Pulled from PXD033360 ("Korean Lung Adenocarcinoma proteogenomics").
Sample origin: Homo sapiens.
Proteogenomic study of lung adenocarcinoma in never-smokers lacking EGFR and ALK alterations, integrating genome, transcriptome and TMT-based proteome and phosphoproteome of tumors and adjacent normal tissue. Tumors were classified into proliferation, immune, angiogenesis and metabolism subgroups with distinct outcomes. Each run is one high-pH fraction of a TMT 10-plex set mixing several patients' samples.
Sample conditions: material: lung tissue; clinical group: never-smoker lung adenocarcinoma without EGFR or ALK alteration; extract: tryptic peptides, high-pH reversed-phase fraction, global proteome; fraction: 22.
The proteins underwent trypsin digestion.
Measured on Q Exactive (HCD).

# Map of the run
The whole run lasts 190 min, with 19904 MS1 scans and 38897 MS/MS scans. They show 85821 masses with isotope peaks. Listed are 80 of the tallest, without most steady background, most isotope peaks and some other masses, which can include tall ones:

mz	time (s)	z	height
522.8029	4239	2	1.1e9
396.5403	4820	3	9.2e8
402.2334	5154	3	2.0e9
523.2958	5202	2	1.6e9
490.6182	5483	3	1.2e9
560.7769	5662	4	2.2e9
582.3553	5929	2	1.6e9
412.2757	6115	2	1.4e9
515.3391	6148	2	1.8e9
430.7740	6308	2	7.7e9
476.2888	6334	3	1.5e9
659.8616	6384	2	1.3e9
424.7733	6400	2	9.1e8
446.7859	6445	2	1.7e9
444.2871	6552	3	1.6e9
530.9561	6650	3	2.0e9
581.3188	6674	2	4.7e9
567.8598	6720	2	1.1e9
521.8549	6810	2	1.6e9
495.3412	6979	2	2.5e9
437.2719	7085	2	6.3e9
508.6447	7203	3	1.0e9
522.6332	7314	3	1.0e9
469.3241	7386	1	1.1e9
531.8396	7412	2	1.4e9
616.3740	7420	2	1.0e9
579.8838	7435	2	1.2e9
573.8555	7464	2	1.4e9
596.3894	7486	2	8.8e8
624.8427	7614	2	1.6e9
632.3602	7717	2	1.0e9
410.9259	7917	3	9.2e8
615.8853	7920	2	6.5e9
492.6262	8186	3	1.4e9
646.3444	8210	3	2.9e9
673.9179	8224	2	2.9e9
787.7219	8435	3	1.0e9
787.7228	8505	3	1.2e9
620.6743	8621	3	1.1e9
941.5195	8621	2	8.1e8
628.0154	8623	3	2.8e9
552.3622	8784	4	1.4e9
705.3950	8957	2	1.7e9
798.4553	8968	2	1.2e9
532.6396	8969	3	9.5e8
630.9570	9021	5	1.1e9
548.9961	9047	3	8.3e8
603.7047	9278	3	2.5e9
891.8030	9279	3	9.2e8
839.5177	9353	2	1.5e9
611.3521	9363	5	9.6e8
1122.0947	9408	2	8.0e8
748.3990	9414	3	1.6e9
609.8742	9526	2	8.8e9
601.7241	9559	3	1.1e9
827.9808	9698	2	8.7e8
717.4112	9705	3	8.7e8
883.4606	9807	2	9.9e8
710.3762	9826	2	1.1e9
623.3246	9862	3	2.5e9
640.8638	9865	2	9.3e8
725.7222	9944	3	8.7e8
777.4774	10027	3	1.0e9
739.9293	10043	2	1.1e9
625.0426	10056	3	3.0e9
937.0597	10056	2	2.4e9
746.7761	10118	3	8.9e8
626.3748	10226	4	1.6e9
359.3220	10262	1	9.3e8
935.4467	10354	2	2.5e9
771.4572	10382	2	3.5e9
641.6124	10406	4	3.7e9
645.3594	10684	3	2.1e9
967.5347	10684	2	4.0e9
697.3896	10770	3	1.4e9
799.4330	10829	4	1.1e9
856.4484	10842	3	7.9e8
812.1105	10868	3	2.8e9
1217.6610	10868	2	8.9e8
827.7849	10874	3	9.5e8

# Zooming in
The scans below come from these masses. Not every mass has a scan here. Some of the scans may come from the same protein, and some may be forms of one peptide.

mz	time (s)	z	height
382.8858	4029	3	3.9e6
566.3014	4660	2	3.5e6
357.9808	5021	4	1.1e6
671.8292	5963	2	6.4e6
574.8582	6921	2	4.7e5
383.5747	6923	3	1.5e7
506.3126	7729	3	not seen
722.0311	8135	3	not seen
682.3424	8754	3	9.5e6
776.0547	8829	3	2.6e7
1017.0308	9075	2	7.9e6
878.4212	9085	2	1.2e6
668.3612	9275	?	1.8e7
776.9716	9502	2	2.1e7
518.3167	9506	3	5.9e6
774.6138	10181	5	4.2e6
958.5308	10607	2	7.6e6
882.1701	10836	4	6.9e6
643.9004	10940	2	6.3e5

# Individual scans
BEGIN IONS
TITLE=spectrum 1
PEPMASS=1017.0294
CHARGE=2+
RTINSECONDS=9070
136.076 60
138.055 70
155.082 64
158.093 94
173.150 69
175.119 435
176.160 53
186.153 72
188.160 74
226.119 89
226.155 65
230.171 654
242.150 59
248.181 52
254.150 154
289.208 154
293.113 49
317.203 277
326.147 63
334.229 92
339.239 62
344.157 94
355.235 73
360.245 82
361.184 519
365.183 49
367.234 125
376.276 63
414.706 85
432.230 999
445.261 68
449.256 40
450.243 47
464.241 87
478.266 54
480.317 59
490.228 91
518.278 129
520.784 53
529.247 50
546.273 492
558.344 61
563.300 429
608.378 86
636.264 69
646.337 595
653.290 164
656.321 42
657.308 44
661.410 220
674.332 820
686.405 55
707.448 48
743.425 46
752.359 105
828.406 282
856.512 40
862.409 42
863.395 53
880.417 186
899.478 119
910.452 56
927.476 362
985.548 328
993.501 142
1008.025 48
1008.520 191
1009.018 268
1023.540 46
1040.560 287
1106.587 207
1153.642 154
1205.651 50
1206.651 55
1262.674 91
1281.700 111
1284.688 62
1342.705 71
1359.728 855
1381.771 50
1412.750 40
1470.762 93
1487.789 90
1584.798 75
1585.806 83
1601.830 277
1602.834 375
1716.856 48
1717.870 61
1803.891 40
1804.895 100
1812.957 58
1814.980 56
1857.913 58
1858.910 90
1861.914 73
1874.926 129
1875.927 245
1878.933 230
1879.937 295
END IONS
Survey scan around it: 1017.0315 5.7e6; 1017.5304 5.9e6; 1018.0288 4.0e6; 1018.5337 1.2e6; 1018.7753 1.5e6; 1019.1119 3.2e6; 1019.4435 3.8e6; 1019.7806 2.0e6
Candidate peptides: no confident match

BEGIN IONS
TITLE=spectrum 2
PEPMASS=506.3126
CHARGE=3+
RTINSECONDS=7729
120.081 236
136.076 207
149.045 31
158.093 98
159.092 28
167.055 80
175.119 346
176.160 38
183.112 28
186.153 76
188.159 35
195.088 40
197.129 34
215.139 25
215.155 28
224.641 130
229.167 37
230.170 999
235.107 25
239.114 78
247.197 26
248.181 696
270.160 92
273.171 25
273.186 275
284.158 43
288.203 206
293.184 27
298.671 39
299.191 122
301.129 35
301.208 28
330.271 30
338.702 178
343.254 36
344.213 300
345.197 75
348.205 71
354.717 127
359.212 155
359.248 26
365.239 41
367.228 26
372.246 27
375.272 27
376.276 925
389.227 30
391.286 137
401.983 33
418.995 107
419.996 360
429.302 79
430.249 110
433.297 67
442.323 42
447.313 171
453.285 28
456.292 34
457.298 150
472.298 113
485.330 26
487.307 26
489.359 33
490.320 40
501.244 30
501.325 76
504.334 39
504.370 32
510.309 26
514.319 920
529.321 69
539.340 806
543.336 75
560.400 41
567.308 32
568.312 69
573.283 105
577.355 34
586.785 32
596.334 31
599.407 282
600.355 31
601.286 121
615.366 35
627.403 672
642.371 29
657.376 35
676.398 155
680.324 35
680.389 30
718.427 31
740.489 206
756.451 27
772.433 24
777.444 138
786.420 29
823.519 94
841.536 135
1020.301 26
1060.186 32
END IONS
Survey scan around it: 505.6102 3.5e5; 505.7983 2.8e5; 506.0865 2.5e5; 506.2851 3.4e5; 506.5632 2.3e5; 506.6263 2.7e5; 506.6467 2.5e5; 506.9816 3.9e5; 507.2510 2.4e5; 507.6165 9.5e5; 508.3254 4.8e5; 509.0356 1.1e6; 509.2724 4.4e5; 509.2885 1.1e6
Candidate peptides:
  (tmt)-NIGIITHYK(tmt) 99%
Source protein: Probable helicase senataxin (SETX, Q7Z333)
Peak assignments:
Imm-Y 136.076
IT-H2O internal 197.129
IT internal 215.139
tag ion 230.170
TH internal 239.114
HY internal 301.129
y3^2+ 338.702
b1 344.213
y1-NH3 359.248
y1 376.276
y4^2+ 389.227
a2 429.302
b2 457.298
b3 514.319
y2 539.340
a4 599.407
b4 627.403
y3 676.398
b5 740.489
y4 777.444
b6-H2O 823.519
b6 841.536

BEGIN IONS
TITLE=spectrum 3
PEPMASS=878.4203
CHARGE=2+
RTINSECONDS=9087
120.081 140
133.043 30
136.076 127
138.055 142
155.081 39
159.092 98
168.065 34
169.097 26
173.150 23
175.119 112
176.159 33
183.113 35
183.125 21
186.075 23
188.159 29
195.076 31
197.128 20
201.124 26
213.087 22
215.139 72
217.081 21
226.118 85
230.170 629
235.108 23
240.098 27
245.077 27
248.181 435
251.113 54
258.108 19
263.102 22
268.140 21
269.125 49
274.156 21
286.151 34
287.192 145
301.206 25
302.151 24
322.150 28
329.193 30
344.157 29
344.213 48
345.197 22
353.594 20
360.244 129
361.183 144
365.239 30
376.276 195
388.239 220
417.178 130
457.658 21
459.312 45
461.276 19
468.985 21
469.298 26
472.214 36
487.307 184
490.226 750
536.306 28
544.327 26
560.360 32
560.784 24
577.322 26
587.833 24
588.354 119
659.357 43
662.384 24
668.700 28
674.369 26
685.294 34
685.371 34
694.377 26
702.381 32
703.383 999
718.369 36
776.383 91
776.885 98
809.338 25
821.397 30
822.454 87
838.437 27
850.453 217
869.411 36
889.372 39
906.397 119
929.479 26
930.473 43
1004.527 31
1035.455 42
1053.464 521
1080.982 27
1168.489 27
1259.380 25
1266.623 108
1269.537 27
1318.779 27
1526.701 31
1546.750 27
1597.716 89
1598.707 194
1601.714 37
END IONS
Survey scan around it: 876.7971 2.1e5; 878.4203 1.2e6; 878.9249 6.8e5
Candidate peptides:
  (tmt)-GTVTDFPGFDERAD 99%
Source protein: Annexin A5 (ANXA5, P08758)
Peak assignments:
Imm-F 120.081
PG internal 155.081
TV-H2O internal 183.113
TV internal 201.124
TD internal 217.081
tag ion 230.170
DF-CO internal 235.108
DE internal 245.077
DF internal 263.102
ER-H2O internal 268.140
ER internal 286.151
b1 287.192
FPG internal 302.151
y3-NH3 344.157
a2 360.244
y3 361.183
b2 388.239
DFPG internal 417.178
a3 459.312
b3-H2O 469.298
y4-H2O 472.214
b3 487.307
y4 490.226
a4 560.360
b4 588.354
b5-H2O 685.371
b5 703.383
b12^2+ 776.383
b12^2+ isotope 776.885
y7 809.338
a6 822.454
b6 850.453
parent-H2O^2+ 869.411
y8-NH3 889.372
y8 906.397
b8 1004.527
y9-H2O 1035.455
y9 1053.464
y10 1168.489
b10 1266.623
y11 1269.537

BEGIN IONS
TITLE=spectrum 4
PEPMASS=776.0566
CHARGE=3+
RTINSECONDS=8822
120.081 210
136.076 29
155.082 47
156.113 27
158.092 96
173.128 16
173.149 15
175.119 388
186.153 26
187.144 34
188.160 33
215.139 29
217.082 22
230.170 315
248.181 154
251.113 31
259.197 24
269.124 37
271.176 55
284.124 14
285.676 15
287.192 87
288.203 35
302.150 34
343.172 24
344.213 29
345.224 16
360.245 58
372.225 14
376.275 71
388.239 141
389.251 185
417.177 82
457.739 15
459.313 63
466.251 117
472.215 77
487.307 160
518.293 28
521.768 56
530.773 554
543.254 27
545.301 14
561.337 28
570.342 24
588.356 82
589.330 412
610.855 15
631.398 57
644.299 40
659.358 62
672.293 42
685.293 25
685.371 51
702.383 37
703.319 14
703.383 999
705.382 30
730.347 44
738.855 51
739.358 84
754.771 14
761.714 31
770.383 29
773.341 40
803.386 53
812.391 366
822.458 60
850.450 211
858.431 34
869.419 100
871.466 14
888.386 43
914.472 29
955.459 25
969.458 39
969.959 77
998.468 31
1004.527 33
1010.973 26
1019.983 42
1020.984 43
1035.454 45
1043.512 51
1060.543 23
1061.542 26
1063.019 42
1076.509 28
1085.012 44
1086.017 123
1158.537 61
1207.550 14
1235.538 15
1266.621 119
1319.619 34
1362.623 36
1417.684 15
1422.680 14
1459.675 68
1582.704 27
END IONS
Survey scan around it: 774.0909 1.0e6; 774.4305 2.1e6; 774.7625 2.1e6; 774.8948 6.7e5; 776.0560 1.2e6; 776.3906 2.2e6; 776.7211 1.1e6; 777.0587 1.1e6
Against scan 3, this peptide measures about 570.32 Da heavier. Recurring here: scan 3's b1, b2, b3, b4, b5, b6, b8 and b10. Moved by the same mass: scan 3's y4 to 1060.543 (y9 here).
Candidate peptides:
  (tmt)-GTVTDFPGFDERADAETLR 99%
Source protein: Annexin A5 (ANXA5, P08758)
Peak assignments:
Imm-F 120.081
PG internal 155.082
y1-NH3 158.092
y1 175.119
TL-CO internal 187.144
TL internal 215.139
TD internal 217.082
tag ion 230.170
a1 259.197
y2-NH3 271.176
b1 287.192
y2 288.203
FPG internal 302.150
RAD internal 343.172
a2 360.245
y3-NH3 372.225
b2 388.239
y3 389.251
DFPG internal 417.177
y8-NH3^2+ 457.739
a3 459.313
y8^2+ 466.251
DERA internal 472.215
b3 487.307
y4 518.293
y9-H2O^2+ 521.768
y9^2+ 530.773
b4-H2O 570.342
b4 588.356
y5 589.330
b5-H2O 685.371
b5 703.383
y13-NH3^2+ 730.347
y13^2+ 738.855
y13^2+ isotope 739.358
parent-NH3^3+ 770.383
b13-NH3^2+ 803.386
y14^2+ 812.391
a6 822.458
b6 850.450
b14^2+ 869.419
y8-NH3 914.472
b16^2+ 969.458
y17^2+ 969.959
b8 1004.527
b17-H2O^2+ 1010.973
b17^2+ 1019.983
y9-NH3 1043.512
y9 1060.543
y9 isotope 1061.542
y10-NH3 1158.537
b10 1266.621
y12-NH3 1362.623
y13-NH3 1459.675

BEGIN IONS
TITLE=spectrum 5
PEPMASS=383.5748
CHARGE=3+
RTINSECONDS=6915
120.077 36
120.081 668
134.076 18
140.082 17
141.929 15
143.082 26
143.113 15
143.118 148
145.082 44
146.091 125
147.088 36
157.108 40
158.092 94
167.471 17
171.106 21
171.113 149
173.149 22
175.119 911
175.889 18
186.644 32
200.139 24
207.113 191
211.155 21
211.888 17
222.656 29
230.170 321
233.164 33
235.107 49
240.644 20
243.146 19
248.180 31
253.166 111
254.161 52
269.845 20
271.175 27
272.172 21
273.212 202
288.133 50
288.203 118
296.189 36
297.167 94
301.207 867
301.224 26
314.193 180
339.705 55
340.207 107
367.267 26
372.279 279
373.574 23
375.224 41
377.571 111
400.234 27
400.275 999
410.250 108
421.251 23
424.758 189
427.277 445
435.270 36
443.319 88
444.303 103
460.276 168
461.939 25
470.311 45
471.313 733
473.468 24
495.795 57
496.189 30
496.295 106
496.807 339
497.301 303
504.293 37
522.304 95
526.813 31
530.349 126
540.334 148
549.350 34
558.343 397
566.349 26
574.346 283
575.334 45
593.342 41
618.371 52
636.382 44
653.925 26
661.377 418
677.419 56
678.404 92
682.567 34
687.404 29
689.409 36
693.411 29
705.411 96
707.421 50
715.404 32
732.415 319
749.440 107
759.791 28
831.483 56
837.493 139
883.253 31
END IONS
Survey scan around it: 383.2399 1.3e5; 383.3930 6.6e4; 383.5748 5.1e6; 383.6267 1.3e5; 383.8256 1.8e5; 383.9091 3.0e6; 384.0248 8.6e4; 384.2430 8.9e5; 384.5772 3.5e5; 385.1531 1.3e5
Candidate peptides:
  (tmt)-AVASFLRR 99%
Source protein: Carboxypeptidase B2 (CPB2, Q96IY4)
Peak assignments:
Imm-F 120.081
VA-CO internal 143.118
y1-H2O 157.108
y1-NH3 158.092
VA internal 171.113
y1 175.119
SF-CO internal 207.113
y3^2+ 222.656
tag ion 230.170
SF internal 235.107
a1 273.212
y4^2+ 296.189
b1 301.207
y2-NH3 314.193
y5^2+ 339.705
a2 372.279
y6^2+ 375.224
parent-H2O^3+ 377.571
b2 400.275
y7^2+ 424.758
y3-NH3 427.277
a3 443.319
y3 444.303
b3 471.313
SFLR internal 504.293
a4 530.349
b4-H2O 540.334
b4 558.343
y4-NH3 574.346
y5-NH3 661.377
a5 677.419
y5 678.404
b5-H2O 687.404
b5 705.411
y6-NH3 732.415
y6 749.440
y7-NH3 831.483

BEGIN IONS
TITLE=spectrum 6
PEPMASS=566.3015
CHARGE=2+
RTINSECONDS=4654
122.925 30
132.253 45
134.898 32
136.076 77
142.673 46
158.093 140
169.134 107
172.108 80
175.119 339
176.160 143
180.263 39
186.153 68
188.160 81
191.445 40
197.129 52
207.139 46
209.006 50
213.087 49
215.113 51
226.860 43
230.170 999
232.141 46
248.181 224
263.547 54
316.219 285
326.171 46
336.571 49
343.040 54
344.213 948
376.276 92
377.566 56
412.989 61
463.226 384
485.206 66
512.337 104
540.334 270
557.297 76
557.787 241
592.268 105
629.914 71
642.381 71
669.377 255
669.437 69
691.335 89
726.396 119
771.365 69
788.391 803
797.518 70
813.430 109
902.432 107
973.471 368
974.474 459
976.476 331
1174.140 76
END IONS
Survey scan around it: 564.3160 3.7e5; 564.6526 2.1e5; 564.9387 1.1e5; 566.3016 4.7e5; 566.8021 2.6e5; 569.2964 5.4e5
Candidate peptides:
  (tmt)-NPVEGSSGR 99%
Source protein: Poly(rC)-binding protein 1 (PCBP1, Q15365)
Peak assignments:
y1-NH3 158.093
PV-CO internal 169.134
y1 175.119
PV internal 197.129
y2-NH3 215.113
tag ion 230.170
y2 232.141
a1 316.219
PVE internal 326.171
b1 344.213
y5 463.226
a3 512.337
b3 540.334
parent-H2O^2+ 557.297
parent-NH3^2+ 557.787
y6 592.268
b4 669.377
y7 691.335
b5 726.396
y8-NH3 771.365
y8 788.391
b6 813.430

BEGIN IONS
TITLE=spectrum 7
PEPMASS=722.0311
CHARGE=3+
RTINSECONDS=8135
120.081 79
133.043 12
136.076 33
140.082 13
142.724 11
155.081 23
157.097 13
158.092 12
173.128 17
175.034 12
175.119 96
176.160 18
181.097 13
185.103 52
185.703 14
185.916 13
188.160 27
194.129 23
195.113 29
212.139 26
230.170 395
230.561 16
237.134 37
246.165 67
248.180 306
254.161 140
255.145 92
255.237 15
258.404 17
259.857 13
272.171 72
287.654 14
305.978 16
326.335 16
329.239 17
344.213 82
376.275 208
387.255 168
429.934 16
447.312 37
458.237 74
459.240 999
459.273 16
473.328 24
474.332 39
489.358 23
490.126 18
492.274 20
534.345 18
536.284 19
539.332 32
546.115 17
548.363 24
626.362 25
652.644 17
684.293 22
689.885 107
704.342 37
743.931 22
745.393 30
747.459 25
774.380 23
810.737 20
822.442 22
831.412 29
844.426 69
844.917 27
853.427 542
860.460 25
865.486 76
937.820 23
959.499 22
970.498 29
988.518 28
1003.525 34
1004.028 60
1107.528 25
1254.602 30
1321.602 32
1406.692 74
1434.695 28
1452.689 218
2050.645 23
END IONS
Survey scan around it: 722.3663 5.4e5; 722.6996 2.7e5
Candidate peptides:
  (tmt)-GGDPRPTFSC(cam)SFSPGLPR 99%
Source protein: Advanced glycosylation end product-specific receptor (AGER, Q15109)
Peak assignments:
Imm-F 120.081
Imm-C(cam) 133.043
PG internal 155.081
y1-NH3 158.092
y1 175.119
tag ion 230.170
y2-H2O 254.161
y2-NH3 255.145
y2 272.171
b2 344.213
b3 459.240
y5 539.332
y6 626.362
y15-H2O^2+ 844.426
y15-NH3^2+ 844.917
y15^2+ 853.427
y8 860.460
y10 1107.528
y11 1254.602
y13-H2O 1434.695
y13 1452.689

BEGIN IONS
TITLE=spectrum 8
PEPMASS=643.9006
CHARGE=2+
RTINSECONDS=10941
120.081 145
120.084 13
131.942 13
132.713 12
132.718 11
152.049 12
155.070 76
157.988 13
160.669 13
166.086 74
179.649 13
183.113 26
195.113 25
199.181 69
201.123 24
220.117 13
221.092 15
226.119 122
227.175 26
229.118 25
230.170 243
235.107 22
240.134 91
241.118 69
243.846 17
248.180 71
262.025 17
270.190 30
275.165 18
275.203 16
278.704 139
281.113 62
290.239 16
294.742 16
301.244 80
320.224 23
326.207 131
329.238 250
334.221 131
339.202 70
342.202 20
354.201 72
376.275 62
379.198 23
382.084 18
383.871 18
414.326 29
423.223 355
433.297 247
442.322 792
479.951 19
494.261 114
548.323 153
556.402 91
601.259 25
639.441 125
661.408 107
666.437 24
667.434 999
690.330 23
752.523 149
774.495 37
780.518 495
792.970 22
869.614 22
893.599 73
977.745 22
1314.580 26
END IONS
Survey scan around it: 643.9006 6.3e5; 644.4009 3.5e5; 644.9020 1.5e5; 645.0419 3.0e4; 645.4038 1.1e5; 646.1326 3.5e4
Candidate peptides:
  (tmt)-VLPQLLLDF 99%
Source protein: Centromere protein X (CENPX, A8MT69)
Peak assignments:
Imm-F 120.081
y1 166.086
LL-CO internal 199.181
LD-CO internal 201.123
PQ internal 226.119
LL internal 227.175
LD internal 229.118
tag ion 230.170
y2 281.113
a1 301.244
b1 329.238
LPQ internal 339.202
LLD internal 342.202
a2 414.326
b2 442.322
a4 639.441
b4 667.434
a5 752.523
b5 780.518
b6 893.599

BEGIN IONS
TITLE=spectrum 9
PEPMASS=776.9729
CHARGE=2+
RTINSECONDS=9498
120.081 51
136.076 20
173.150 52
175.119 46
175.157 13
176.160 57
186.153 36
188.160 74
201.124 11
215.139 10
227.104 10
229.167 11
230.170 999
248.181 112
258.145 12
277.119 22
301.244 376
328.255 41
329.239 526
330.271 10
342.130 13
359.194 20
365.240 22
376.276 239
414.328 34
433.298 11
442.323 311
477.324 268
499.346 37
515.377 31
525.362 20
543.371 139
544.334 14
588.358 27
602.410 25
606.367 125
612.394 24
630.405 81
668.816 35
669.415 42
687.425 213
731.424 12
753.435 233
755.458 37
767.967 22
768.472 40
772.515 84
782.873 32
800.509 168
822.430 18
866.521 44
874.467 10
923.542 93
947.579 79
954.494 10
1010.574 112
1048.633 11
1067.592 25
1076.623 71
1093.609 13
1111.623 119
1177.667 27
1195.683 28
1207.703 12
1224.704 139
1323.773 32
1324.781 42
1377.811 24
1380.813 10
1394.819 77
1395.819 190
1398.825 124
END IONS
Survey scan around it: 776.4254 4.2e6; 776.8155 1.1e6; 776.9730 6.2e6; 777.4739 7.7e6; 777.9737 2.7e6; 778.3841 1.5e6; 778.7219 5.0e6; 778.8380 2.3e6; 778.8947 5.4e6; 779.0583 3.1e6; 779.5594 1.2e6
Candidate peptides:
  (tmt)-VLTSGIFETK(tmt) 99%
Source protein: Guanine nucleotide-binding protein G(s) subunit alpha isoforms short (GNAS, P63092)
Peak assignments:
Imm-F 120.081
LT internal 215.139
tag ion 230.170
SGI internal 258.145
FE internal 277.119
a1 301.244
b1 329.239
LTSG internal 359.194
y1 376.276
a2 414.328
b2 442.323
y2 477.324
a3 515.377
b3-H2O 525.362
b3 543.371
y3-H2O 588.358
a4 602.410
y3 606.367
b4-H2O 612.394
b4 630.405
b5-H2O 669.415
b5 687.425
y4 753.435
parent-H2O^2+ 767.967
parent-H2O^2+ isotope 768.472
a6 772.515
b6 800.509
y5 866.521
y6 923.542
b7 947.579
y7 1010.574
a8 1048.633
b8 1076.623
y8-H2O 1093.609
y8 1111.623
b9 1177.667
y9 1224.704

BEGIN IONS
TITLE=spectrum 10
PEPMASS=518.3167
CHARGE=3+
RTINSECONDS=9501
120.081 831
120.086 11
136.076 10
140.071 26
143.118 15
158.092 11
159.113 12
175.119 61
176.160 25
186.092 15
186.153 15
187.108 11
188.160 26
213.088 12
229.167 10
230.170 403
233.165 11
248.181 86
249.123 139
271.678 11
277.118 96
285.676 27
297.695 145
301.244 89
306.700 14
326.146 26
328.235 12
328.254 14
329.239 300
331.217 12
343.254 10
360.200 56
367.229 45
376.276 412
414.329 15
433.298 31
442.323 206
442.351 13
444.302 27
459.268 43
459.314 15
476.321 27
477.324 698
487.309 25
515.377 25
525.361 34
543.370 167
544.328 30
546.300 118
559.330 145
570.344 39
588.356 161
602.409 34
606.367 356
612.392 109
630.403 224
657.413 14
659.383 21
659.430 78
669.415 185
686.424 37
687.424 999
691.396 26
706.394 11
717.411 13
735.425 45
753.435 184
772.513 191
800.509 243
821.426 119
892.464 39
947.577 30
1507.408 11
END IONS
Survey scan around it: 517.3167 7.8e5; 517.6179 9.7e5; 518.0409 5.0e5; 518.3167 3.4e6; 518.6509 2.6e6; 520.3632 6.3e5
Same neutral mass as scan 9, at another charge and at about the same time. Shared peaks include that scan's b4, b5, b6, b7, y1, y2, y3 and y4.
Candidate peptides:
  (tmt)-VLTSGIFETK(tmt) 99%
Source protein: Guanine nucleotide-binding protein G(s) subunit alpha isoforms short (GNAS, P63092)
Peak assignments:
Imm-F 120.081
tag ion 230.170
FE-CO internal 249.123
FE internal 277.118
a1 301.244
b1 329.239
y1 376.276
a2 414.329
b2 442.323
y2-H2O 459.314
y2 477.324
a3 515.377
b3-H2O 525.361
b3 543.370
y3-H2O 588.356
a4 602.409
y3 606.367
b4-H2O 612.392
b4 630.403
a5 659.430
b5-H2O 669.415
b5 687.424
y4-H2O 735.425
y4 753.435
a6 772.513
b6 800.509
b7 947.577
Likely co-fragmented peptide: (tmt)-TLDFDALSVGQR, charge 3, m/z 517.62; its peaks: y1 175.119, y3 360.200, b2 444.302, y4 459.268, y5 546.300, b3 559.330, y6 659.383, b4 706.394, b5 821.426, b6 892.464

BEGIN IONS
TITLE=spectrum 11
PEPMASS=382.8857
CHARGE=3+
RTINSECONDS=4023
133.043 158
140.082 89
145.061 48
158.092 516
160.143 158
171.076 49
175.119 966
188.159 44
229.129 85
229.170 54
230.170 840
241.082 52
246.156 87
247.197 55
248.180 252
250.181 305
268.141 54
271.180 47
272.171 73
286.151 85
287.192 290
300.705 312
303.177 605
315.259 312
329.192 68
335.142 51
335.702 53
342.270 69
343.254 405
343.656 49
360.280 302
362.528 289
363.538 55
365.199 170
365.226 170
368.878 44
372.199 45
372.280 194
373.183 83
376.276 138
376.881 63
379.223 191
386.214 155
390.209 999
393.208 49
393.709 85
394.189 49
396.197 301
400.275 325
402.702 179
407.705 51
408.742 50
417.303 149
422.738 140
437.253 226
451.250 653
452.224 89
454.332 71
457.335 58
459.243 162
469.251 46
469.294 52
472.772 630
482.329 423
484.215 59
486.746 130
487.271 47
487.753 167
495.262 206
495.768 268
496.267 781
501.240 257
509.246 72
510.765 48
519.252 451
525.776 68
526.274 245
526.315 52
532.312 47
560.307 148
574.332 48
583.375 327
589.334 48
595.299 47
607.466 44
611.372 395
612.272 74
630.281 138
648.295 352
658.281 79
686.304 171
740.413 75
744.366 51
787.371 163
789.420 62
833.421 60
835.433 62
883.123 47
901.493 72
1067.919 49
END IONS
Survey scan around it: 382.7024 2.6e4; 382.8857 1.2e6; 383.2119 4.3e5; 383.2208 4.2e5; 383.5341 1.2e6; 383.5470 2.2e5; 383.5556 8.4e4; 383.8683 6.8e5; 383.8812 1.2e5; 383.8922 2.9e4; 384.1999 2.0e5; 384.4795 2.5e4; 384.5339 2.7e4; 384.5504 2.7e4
Candidate peptides:
  (tmt)-IREESGAR 99%
Source protein: Poly(rC)-binding protein 1 (PCBP1, Q15365)
Peak assignments:
SG internal 145.061
y1-NH3 158.092
y1 175.119
y2-NH3 229.129
tag ion 230.170
y2 246.156
b2^2+ 250.181
y3-NH3 286.151
y3 303.177
a1 315.259
b1 343.254
y4-H2O 372.199
y4-NH3 373.183
parent-H2O^3+ 376.881
b4^2+ 379.223
y4 390.209
y7-NH3^2+ 394.189
y7^2+ 402.702
b5^2+ 422.738
b6^2+ 451.250
b2-NH3 482.329
y5-H2O 501.240
y5 519.252
b3-NH3 611.372
y6-H2O 630.281
y6 648.295
b4-NH3 740.413
y7-NH3 787.371
b6 901.493

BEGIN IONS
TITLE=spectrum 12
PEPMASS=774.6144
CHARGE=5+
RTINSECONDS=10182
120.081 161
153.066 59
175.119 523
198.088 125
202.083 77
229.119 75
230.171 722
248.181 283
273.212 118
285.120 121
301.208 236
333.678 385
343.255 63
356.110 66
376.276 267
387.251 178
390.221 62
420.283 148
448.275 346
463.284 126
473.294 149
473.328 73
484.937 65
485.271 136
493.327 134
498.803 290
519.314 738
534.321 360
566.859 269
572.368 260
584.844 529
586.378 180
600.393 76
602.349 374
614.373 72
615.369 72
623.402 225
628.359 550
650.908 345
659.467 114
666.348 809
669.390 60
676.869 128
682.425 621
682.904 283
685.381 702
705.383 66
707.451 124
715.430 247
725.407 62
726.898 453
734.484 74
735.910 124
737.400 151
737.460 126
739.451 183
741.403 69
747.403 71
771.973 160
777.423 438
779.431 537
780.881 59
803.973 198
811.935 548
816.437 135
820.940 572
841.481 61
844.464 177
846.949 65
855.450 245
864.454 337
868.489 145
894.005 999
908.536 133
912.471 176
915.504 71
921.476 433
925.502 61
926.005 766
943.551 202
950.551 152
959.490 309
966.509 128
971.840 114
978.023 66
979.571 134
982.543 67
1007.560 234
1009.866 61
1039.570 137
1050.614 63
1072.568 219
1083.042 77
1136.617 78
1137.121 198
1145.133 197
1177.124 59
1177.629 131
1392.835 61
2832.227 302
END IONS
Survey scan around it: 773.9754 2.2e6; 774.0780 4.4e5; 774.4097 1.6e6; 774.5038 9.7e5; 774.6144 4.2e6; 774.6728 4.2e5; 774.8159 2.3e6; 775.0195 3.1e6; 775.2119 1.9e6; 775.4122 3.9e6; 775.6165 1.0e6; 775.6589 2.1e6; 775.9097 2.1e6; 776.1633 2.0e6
Candidate peptides:
  (tmt)-AFAM(ox)IIDK(tmt)LEEDINSSM(ox)TNSTAASRPPVTLR 90%
Source protein: Poly(rC)-binding protein 1 (PCBP1, Q15365)
Peak assignments:
Imm-F 120.081
y1 175.119
NS internal 202.083
ID internal 229.119
tag ion 230.171
a1 273.212
b1 301.208
a2 420.283
b2 448.275
y8^2+ 463.284
DK(tmt) internal 473.294
y9^2+ 498.803
b3 519.314
y10^2+ 534.321
y11^2+ 584.844
IDK(tmt) internal 586.378
K(tmt)LE internal 600.393
b4-CH4SO 602.349
y12^2+ 628.359
b4 666.348
y13-NH3^2+ 676.869
y6 682.425
b8^2+ 682.904
y13^2+ 685.381
b5-CH4SO 715.430
y14-H2O^2+ 726.898
y14^2+ 735.910
b9^2+ 739.451
b5 779.431
b10^2+ 803.973
b11^2+ 868.489
y8-NH3 908.536
b12^2+ 926.005
b7-CH4SO 943.551
y9-NH3 979.571
b13^2+ 982.543
b14^2+ 1039.570
y10-NH3 1050.614

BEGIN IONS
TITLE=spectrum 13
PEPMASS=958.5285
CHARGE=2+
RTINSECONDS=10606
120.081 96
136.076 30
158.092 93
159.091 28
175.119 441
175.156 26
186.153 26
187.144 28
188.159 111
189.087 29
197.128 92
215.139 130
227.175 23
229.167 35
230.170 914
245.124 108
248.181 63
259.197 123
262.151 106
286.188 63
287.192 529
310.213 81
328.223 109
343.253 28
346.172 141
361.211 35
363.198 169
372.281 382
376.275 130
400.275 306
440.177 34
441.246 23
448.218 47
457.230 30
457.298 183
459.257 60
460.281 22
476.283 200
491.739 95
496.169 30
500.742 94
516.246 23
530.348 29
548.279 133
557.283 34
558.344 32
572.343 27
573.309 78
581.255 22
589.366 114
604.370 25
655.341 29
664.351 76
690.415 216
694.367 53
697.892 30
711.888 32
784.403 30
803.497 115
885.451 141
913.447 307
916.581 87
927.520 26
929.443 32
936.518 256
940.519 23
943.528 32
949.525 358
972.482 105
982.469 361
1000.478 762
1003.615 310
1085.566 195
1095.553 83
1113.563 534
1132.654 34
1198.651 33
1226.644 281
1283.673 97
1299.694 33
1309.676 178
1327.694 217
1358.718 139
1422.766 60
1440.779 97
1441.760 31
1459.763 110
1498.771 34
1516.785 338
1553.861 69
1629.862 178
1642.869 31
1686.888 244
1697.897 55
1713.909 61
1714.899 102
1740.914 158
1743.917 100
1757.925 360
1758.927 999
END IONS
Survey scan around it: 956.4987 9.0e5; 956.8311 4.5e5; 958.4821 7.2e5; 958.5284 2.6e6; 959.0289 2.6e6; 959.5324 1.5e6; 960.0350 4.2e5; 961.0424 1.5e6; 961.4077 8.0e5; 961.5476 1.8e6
Candidate peptides:
  (tmt)-GLGTD(-h2o)EESILTLLTSR 65%
  (tmt)-GLGTDE(-h2o)ESILTLLTSR 25%
The doubt is over which residue is modified.
Source protein: Annexin A5 (ANXA5, P08758)
Peak assignments under the best match:
y1-NH3 158.092
y1 175.119
LT-CO internal 187.144
TS internal 189.087
LT-H2O internal 197.128
LT internal 215.139
IL internal 227.175
tag ion 230.170
y2-NH3 245.124
a1 259.197
y2 262.151
b1 287.192
ILT-H2O internal 310.213
ILT internal 328.223
y3-NH3 346.172
y3 363.198
a2 372.281
b2 400.275
b3 457.298
y4-NH3 459.257
y4 476.283
a4 530.348
b4 558.344
y5-NH3 572.343
y5 589.366
y6 690.415
b6 784.403
y7 803.497
a7 885.451
b7 913.447
y8 916.581
parent-H2O^2+ 949.525
a8 972.482
b8-H2O 982.469
b8 1000.478
y9 1003.615
a9 1085.566
b9-H2O 1095.553
b9 1113.563
y10 1132.654
a10 1198.651
b10 1226.644
a11 1299.694
b11-H2O 1309.676
b11 1327.694
y12 1358.718
b12-H2O 1422.766
b12 1440.779
y13-H2O 1441.760
y13 1459.763
y14-H2O 1498.771
y14 1516.785
b13 1553.861
y15 1629.862

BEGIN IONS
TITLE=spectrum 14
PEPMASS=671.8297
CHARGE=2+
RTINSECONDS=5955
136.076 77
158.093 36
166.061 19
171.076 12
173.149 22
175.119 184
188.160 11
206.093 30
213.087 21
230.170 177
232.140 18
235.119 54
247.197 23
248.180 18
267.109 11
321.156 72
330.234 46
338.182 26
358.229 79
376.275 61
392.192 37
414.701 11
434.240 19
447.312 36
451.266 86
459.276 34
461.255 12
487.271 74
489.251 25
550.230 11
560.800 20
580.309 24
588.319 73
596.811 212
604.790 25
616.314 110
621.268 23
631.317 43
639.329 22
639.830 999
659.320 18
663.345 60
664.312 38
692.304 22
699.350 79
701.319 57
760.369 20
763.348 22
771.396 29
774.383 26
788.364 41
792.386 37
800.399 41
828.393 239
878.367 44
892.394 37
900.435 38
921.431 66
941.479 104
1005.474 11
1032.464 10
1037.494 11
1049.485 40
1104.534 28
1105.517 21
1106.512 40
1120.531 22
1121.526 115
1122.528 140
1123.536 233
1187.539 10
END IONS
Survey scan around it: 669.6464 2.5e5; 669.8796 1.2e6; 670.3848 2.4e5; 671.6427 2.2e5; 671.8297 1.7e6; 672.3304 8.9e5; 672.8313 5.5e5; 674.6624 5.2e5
Candidate peptides:
  (tmt)-QEEM(ox)ELYR 99%
Source protein: Apolipoprotein A-I (APOA1, P02647)
Peak assignments:
Imm-Y 136.076
y1-NH3 158.093
y1 175.119
tag ion 230.170
y2-NH3 321.156
a1 330.234
y2 338.182
b1 358.229
y3-NH3 434.240
y3 451.266
a2 459.276
b2 487.271
y4 580.309
a3 588.319
b3 616.314
parent-CH4SO^2+ 639.830
y5-CH4SO 663.345
b4-CH4SO 699.350
b4 763.348
y6-CH4SO 792.386
b5-CH4SO 828.393
b5 892.394
y7-CH4SO 921.431
b6-CH4SO 941.479
b6 1005.474
b7-CH4SO 1104.534

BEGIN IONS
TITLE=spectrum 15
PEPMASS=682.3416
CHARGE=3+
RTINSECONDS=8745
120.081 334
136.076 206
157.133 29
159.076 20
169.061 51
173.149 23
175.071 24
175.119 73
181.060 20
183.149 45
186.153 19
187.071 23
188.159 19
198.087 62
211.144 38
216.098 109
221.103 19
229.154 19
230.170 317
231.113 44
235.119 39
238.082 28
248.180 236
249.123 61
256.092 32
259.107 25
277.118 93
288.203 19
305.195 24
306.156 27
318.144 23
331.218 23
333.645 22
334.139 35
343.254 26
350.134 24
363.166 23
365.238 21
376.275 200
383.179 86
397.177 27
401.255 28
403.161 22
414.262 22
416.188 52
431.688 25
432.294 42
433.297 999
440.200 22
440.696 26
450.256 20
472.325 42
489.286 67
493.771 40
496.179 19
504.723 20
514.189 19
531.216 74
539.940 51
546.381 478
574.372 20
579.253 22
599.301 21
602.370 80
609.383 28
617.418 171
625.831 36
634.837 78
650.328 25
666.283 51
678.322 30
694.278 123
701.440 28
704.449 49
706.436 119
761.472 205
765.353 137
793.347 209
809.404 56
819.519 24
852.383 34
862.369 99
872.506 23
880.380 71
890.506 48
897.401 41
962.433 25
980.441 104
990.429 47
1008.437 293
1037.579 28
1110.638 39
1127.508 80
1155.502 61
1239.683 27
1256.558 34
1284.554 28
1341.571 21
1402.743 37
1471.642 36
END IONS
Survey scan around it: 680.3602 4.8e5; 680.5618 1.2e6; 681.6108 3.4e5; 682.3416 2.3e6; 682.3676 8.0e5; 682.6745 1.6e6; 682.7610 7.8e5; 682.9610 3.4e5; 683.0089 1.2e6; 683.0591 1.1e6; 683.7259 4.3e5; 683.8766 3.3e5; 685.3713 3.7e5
Candidate peptides:
  DSGRDYVSQFEGSALGK(tmt) 99%
Source protein: Apolipoprotein A-I (APOA1, P02647)
Peak assignments:
Imm-F 120.081
Imm-Y 136.076
SA internal 159.076
EG-H2O internal 169.061
a2 175.071
EG internal 187.071
SQ-H2O internal 198.087
SQ internal 216.098
tag ion 230.170
FE-CO internal 249.123
FE-H2O internal 259.107
FE internal 277.118
FEG internal 334.139
SQF internal 363.166
y1 376.275
b7^2+ 397.177
b4 416.188
b8-H2O^2+ 431.688
y2 433.297
b8^2+ 440.696
b9^2+ 504.723
b5-NH3 514.189
b5 531.216
y3 546.381
y4 617.418
a6 666.283
b6 694.278
y5 704.449
y6 761.472
a7 765.353
b7 793.347
a8 852.383
b8-H2O 862.369
y7-H2O 872.506
b8 880.380
y7 890.506
a9 980.441
b9-H2O 990.429
b9 1008.437
y8 1037.579
a10 1127.508
b10 1155.502
a11 1256.558
b11 1284.554
b12 1341.571

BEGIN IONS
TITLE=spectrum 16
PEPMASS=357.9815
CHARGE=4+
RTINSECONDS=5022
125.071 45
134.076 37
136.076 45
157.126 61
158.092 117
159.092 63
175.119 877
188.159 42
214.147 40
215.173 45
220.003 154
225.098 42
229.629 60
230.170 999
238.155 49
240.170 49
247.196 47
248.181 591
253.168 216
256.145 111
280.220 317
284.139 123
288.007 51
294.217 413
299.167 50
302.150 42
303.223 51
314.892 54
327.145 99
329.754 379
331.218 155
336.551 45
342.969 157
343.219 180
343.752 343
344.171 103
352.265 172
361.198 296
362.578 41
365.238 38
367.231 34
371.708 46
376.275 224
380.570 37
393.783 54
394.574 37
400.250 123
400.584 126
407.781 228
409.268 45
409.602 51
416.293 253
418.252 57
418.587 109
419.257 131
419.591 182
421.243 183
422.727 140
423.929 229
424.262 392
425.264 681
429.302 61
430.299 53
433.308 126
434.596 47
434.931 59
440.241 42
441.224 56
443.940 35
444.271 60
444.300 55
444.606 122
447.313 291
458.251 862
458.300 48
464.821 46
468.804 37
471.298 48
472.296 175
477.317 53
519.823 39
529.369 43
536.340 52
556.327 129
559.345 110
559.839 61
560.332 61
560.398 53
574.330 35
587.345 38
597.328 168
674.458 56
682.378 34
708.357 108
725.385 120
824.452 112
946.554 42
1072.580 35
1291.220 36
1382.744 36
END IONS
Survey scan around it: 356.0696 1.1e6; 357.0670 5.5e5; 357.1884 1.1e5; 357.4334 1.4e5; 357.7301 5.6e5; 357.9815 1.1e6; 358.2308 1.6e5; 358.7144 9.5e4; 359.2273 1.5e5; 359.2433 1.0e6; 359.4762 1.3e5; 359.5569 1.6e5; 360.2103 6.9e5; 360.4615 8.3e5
Candidate peptides:
  (tmt)-K(tmt)VQRPWR picked at isotope +1 99%
Source protein: Propionyl-CoA carboxylase beta chain, mitochondrial (PCCB, P05166)
Peak assignments:
y1-NH3 158.092
Imm-W 159.092
y1 175.119
y3^2+ 229.629
tag ion 230.170
b1^2+ 294.217
y4-NH3^2+ 299.167
b2^2+ 343.752
y2-NH3 344.171
y2 361.198
y5^2+ 371.708
b3^2+ 407.781
y6^2+ 421.243
y3-H2O 440.241
y3-NH3 441.224
y3 458.251
b4-NH3^2+ 477.317
y4-NH3 597.328
y5-NH3 725.385
y6-NH3 824.452

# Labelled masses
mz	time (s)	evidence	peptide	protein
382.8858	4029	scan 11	(tmt)-IREESGAR	PCBP1
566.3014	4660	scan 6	(tmt)-NPVEGSSGR	PCBP1
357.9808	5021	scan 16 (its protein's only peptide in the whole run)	(tmt)-K(tmt)VQRPWR picked at isotope +1	PCCB (rests on one peptide)
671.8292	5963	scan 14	(tmt)-QEEM(ox)ELYR	APOA1
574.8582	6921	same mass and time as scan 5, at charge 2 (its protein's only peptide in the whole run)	(tmt)-AVASFLRR	CPB2 (rests on one peptide)
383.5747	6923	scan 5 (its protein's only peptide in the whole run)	(tmt)-AVASFLRR	CPB2 (rests on one peptide)
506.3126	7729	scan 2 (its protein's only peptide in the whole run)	(tmt)-NIGIITHYK(tmt)	SETX (rests on one peptide)
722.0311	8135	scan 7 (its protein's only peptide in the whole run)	(tmt)-GGDPRPTFSC(cam)SFSPGLPR	AGER (rests on one peptide)
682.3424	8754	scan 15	DSGRDYVSQFEGSALGK(tmt)	APOA1
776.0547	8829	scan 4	(tmt)-GTVTDFPGFDERADAETLR	ANXA5
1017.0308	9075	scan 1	unknown	-
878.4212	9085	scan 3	(tmt)-GTVTDFPGFDERAD	ANXA5
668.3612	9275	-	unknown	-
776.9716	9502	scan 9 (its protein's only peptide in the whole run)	(tmt)-VLTSGIFETK(tmt)	GNAS (rests on one peptide)
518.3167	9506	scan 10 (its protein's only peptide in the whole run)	(tmt)-VLTSGIFETK(tmt)	GNAS (rests on one peptide)
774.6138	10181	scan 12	(tmt)-AFAM(ox)IIDK(tmt)LEEDINSSM(ox)TNSTAASRPPVTLR	PCBP1
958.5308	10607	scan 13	(tmt)-GLGTD(-h2o)EESILTLLTSR (site uncertain)	ANXA5
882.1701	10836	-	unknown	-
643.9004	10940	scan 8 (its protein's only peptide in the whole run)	(tmt)-VLPQLLLDF	CENPX (rests on one peptide)

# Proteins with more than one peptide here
- Scans 3, 4 and 13: 3 peptides of Annexin A5 (ANXA5, P08758). These scans cover residues 7-25 and 30-45 of its 320 residues.
- Scans 6, 11 and 12: 3 peptides of Poly(rC)-binding protein 1 (PCBP1, Q15365). These scans cover residues 39-46, 71-101 and 317-325 of its 356 residues.
- Scans 14 and 15: 2 peptides of Apolipoprotein A-I (APOA1, P02647). These scans cover residues 48-64 and 133-140 of its 267 residues.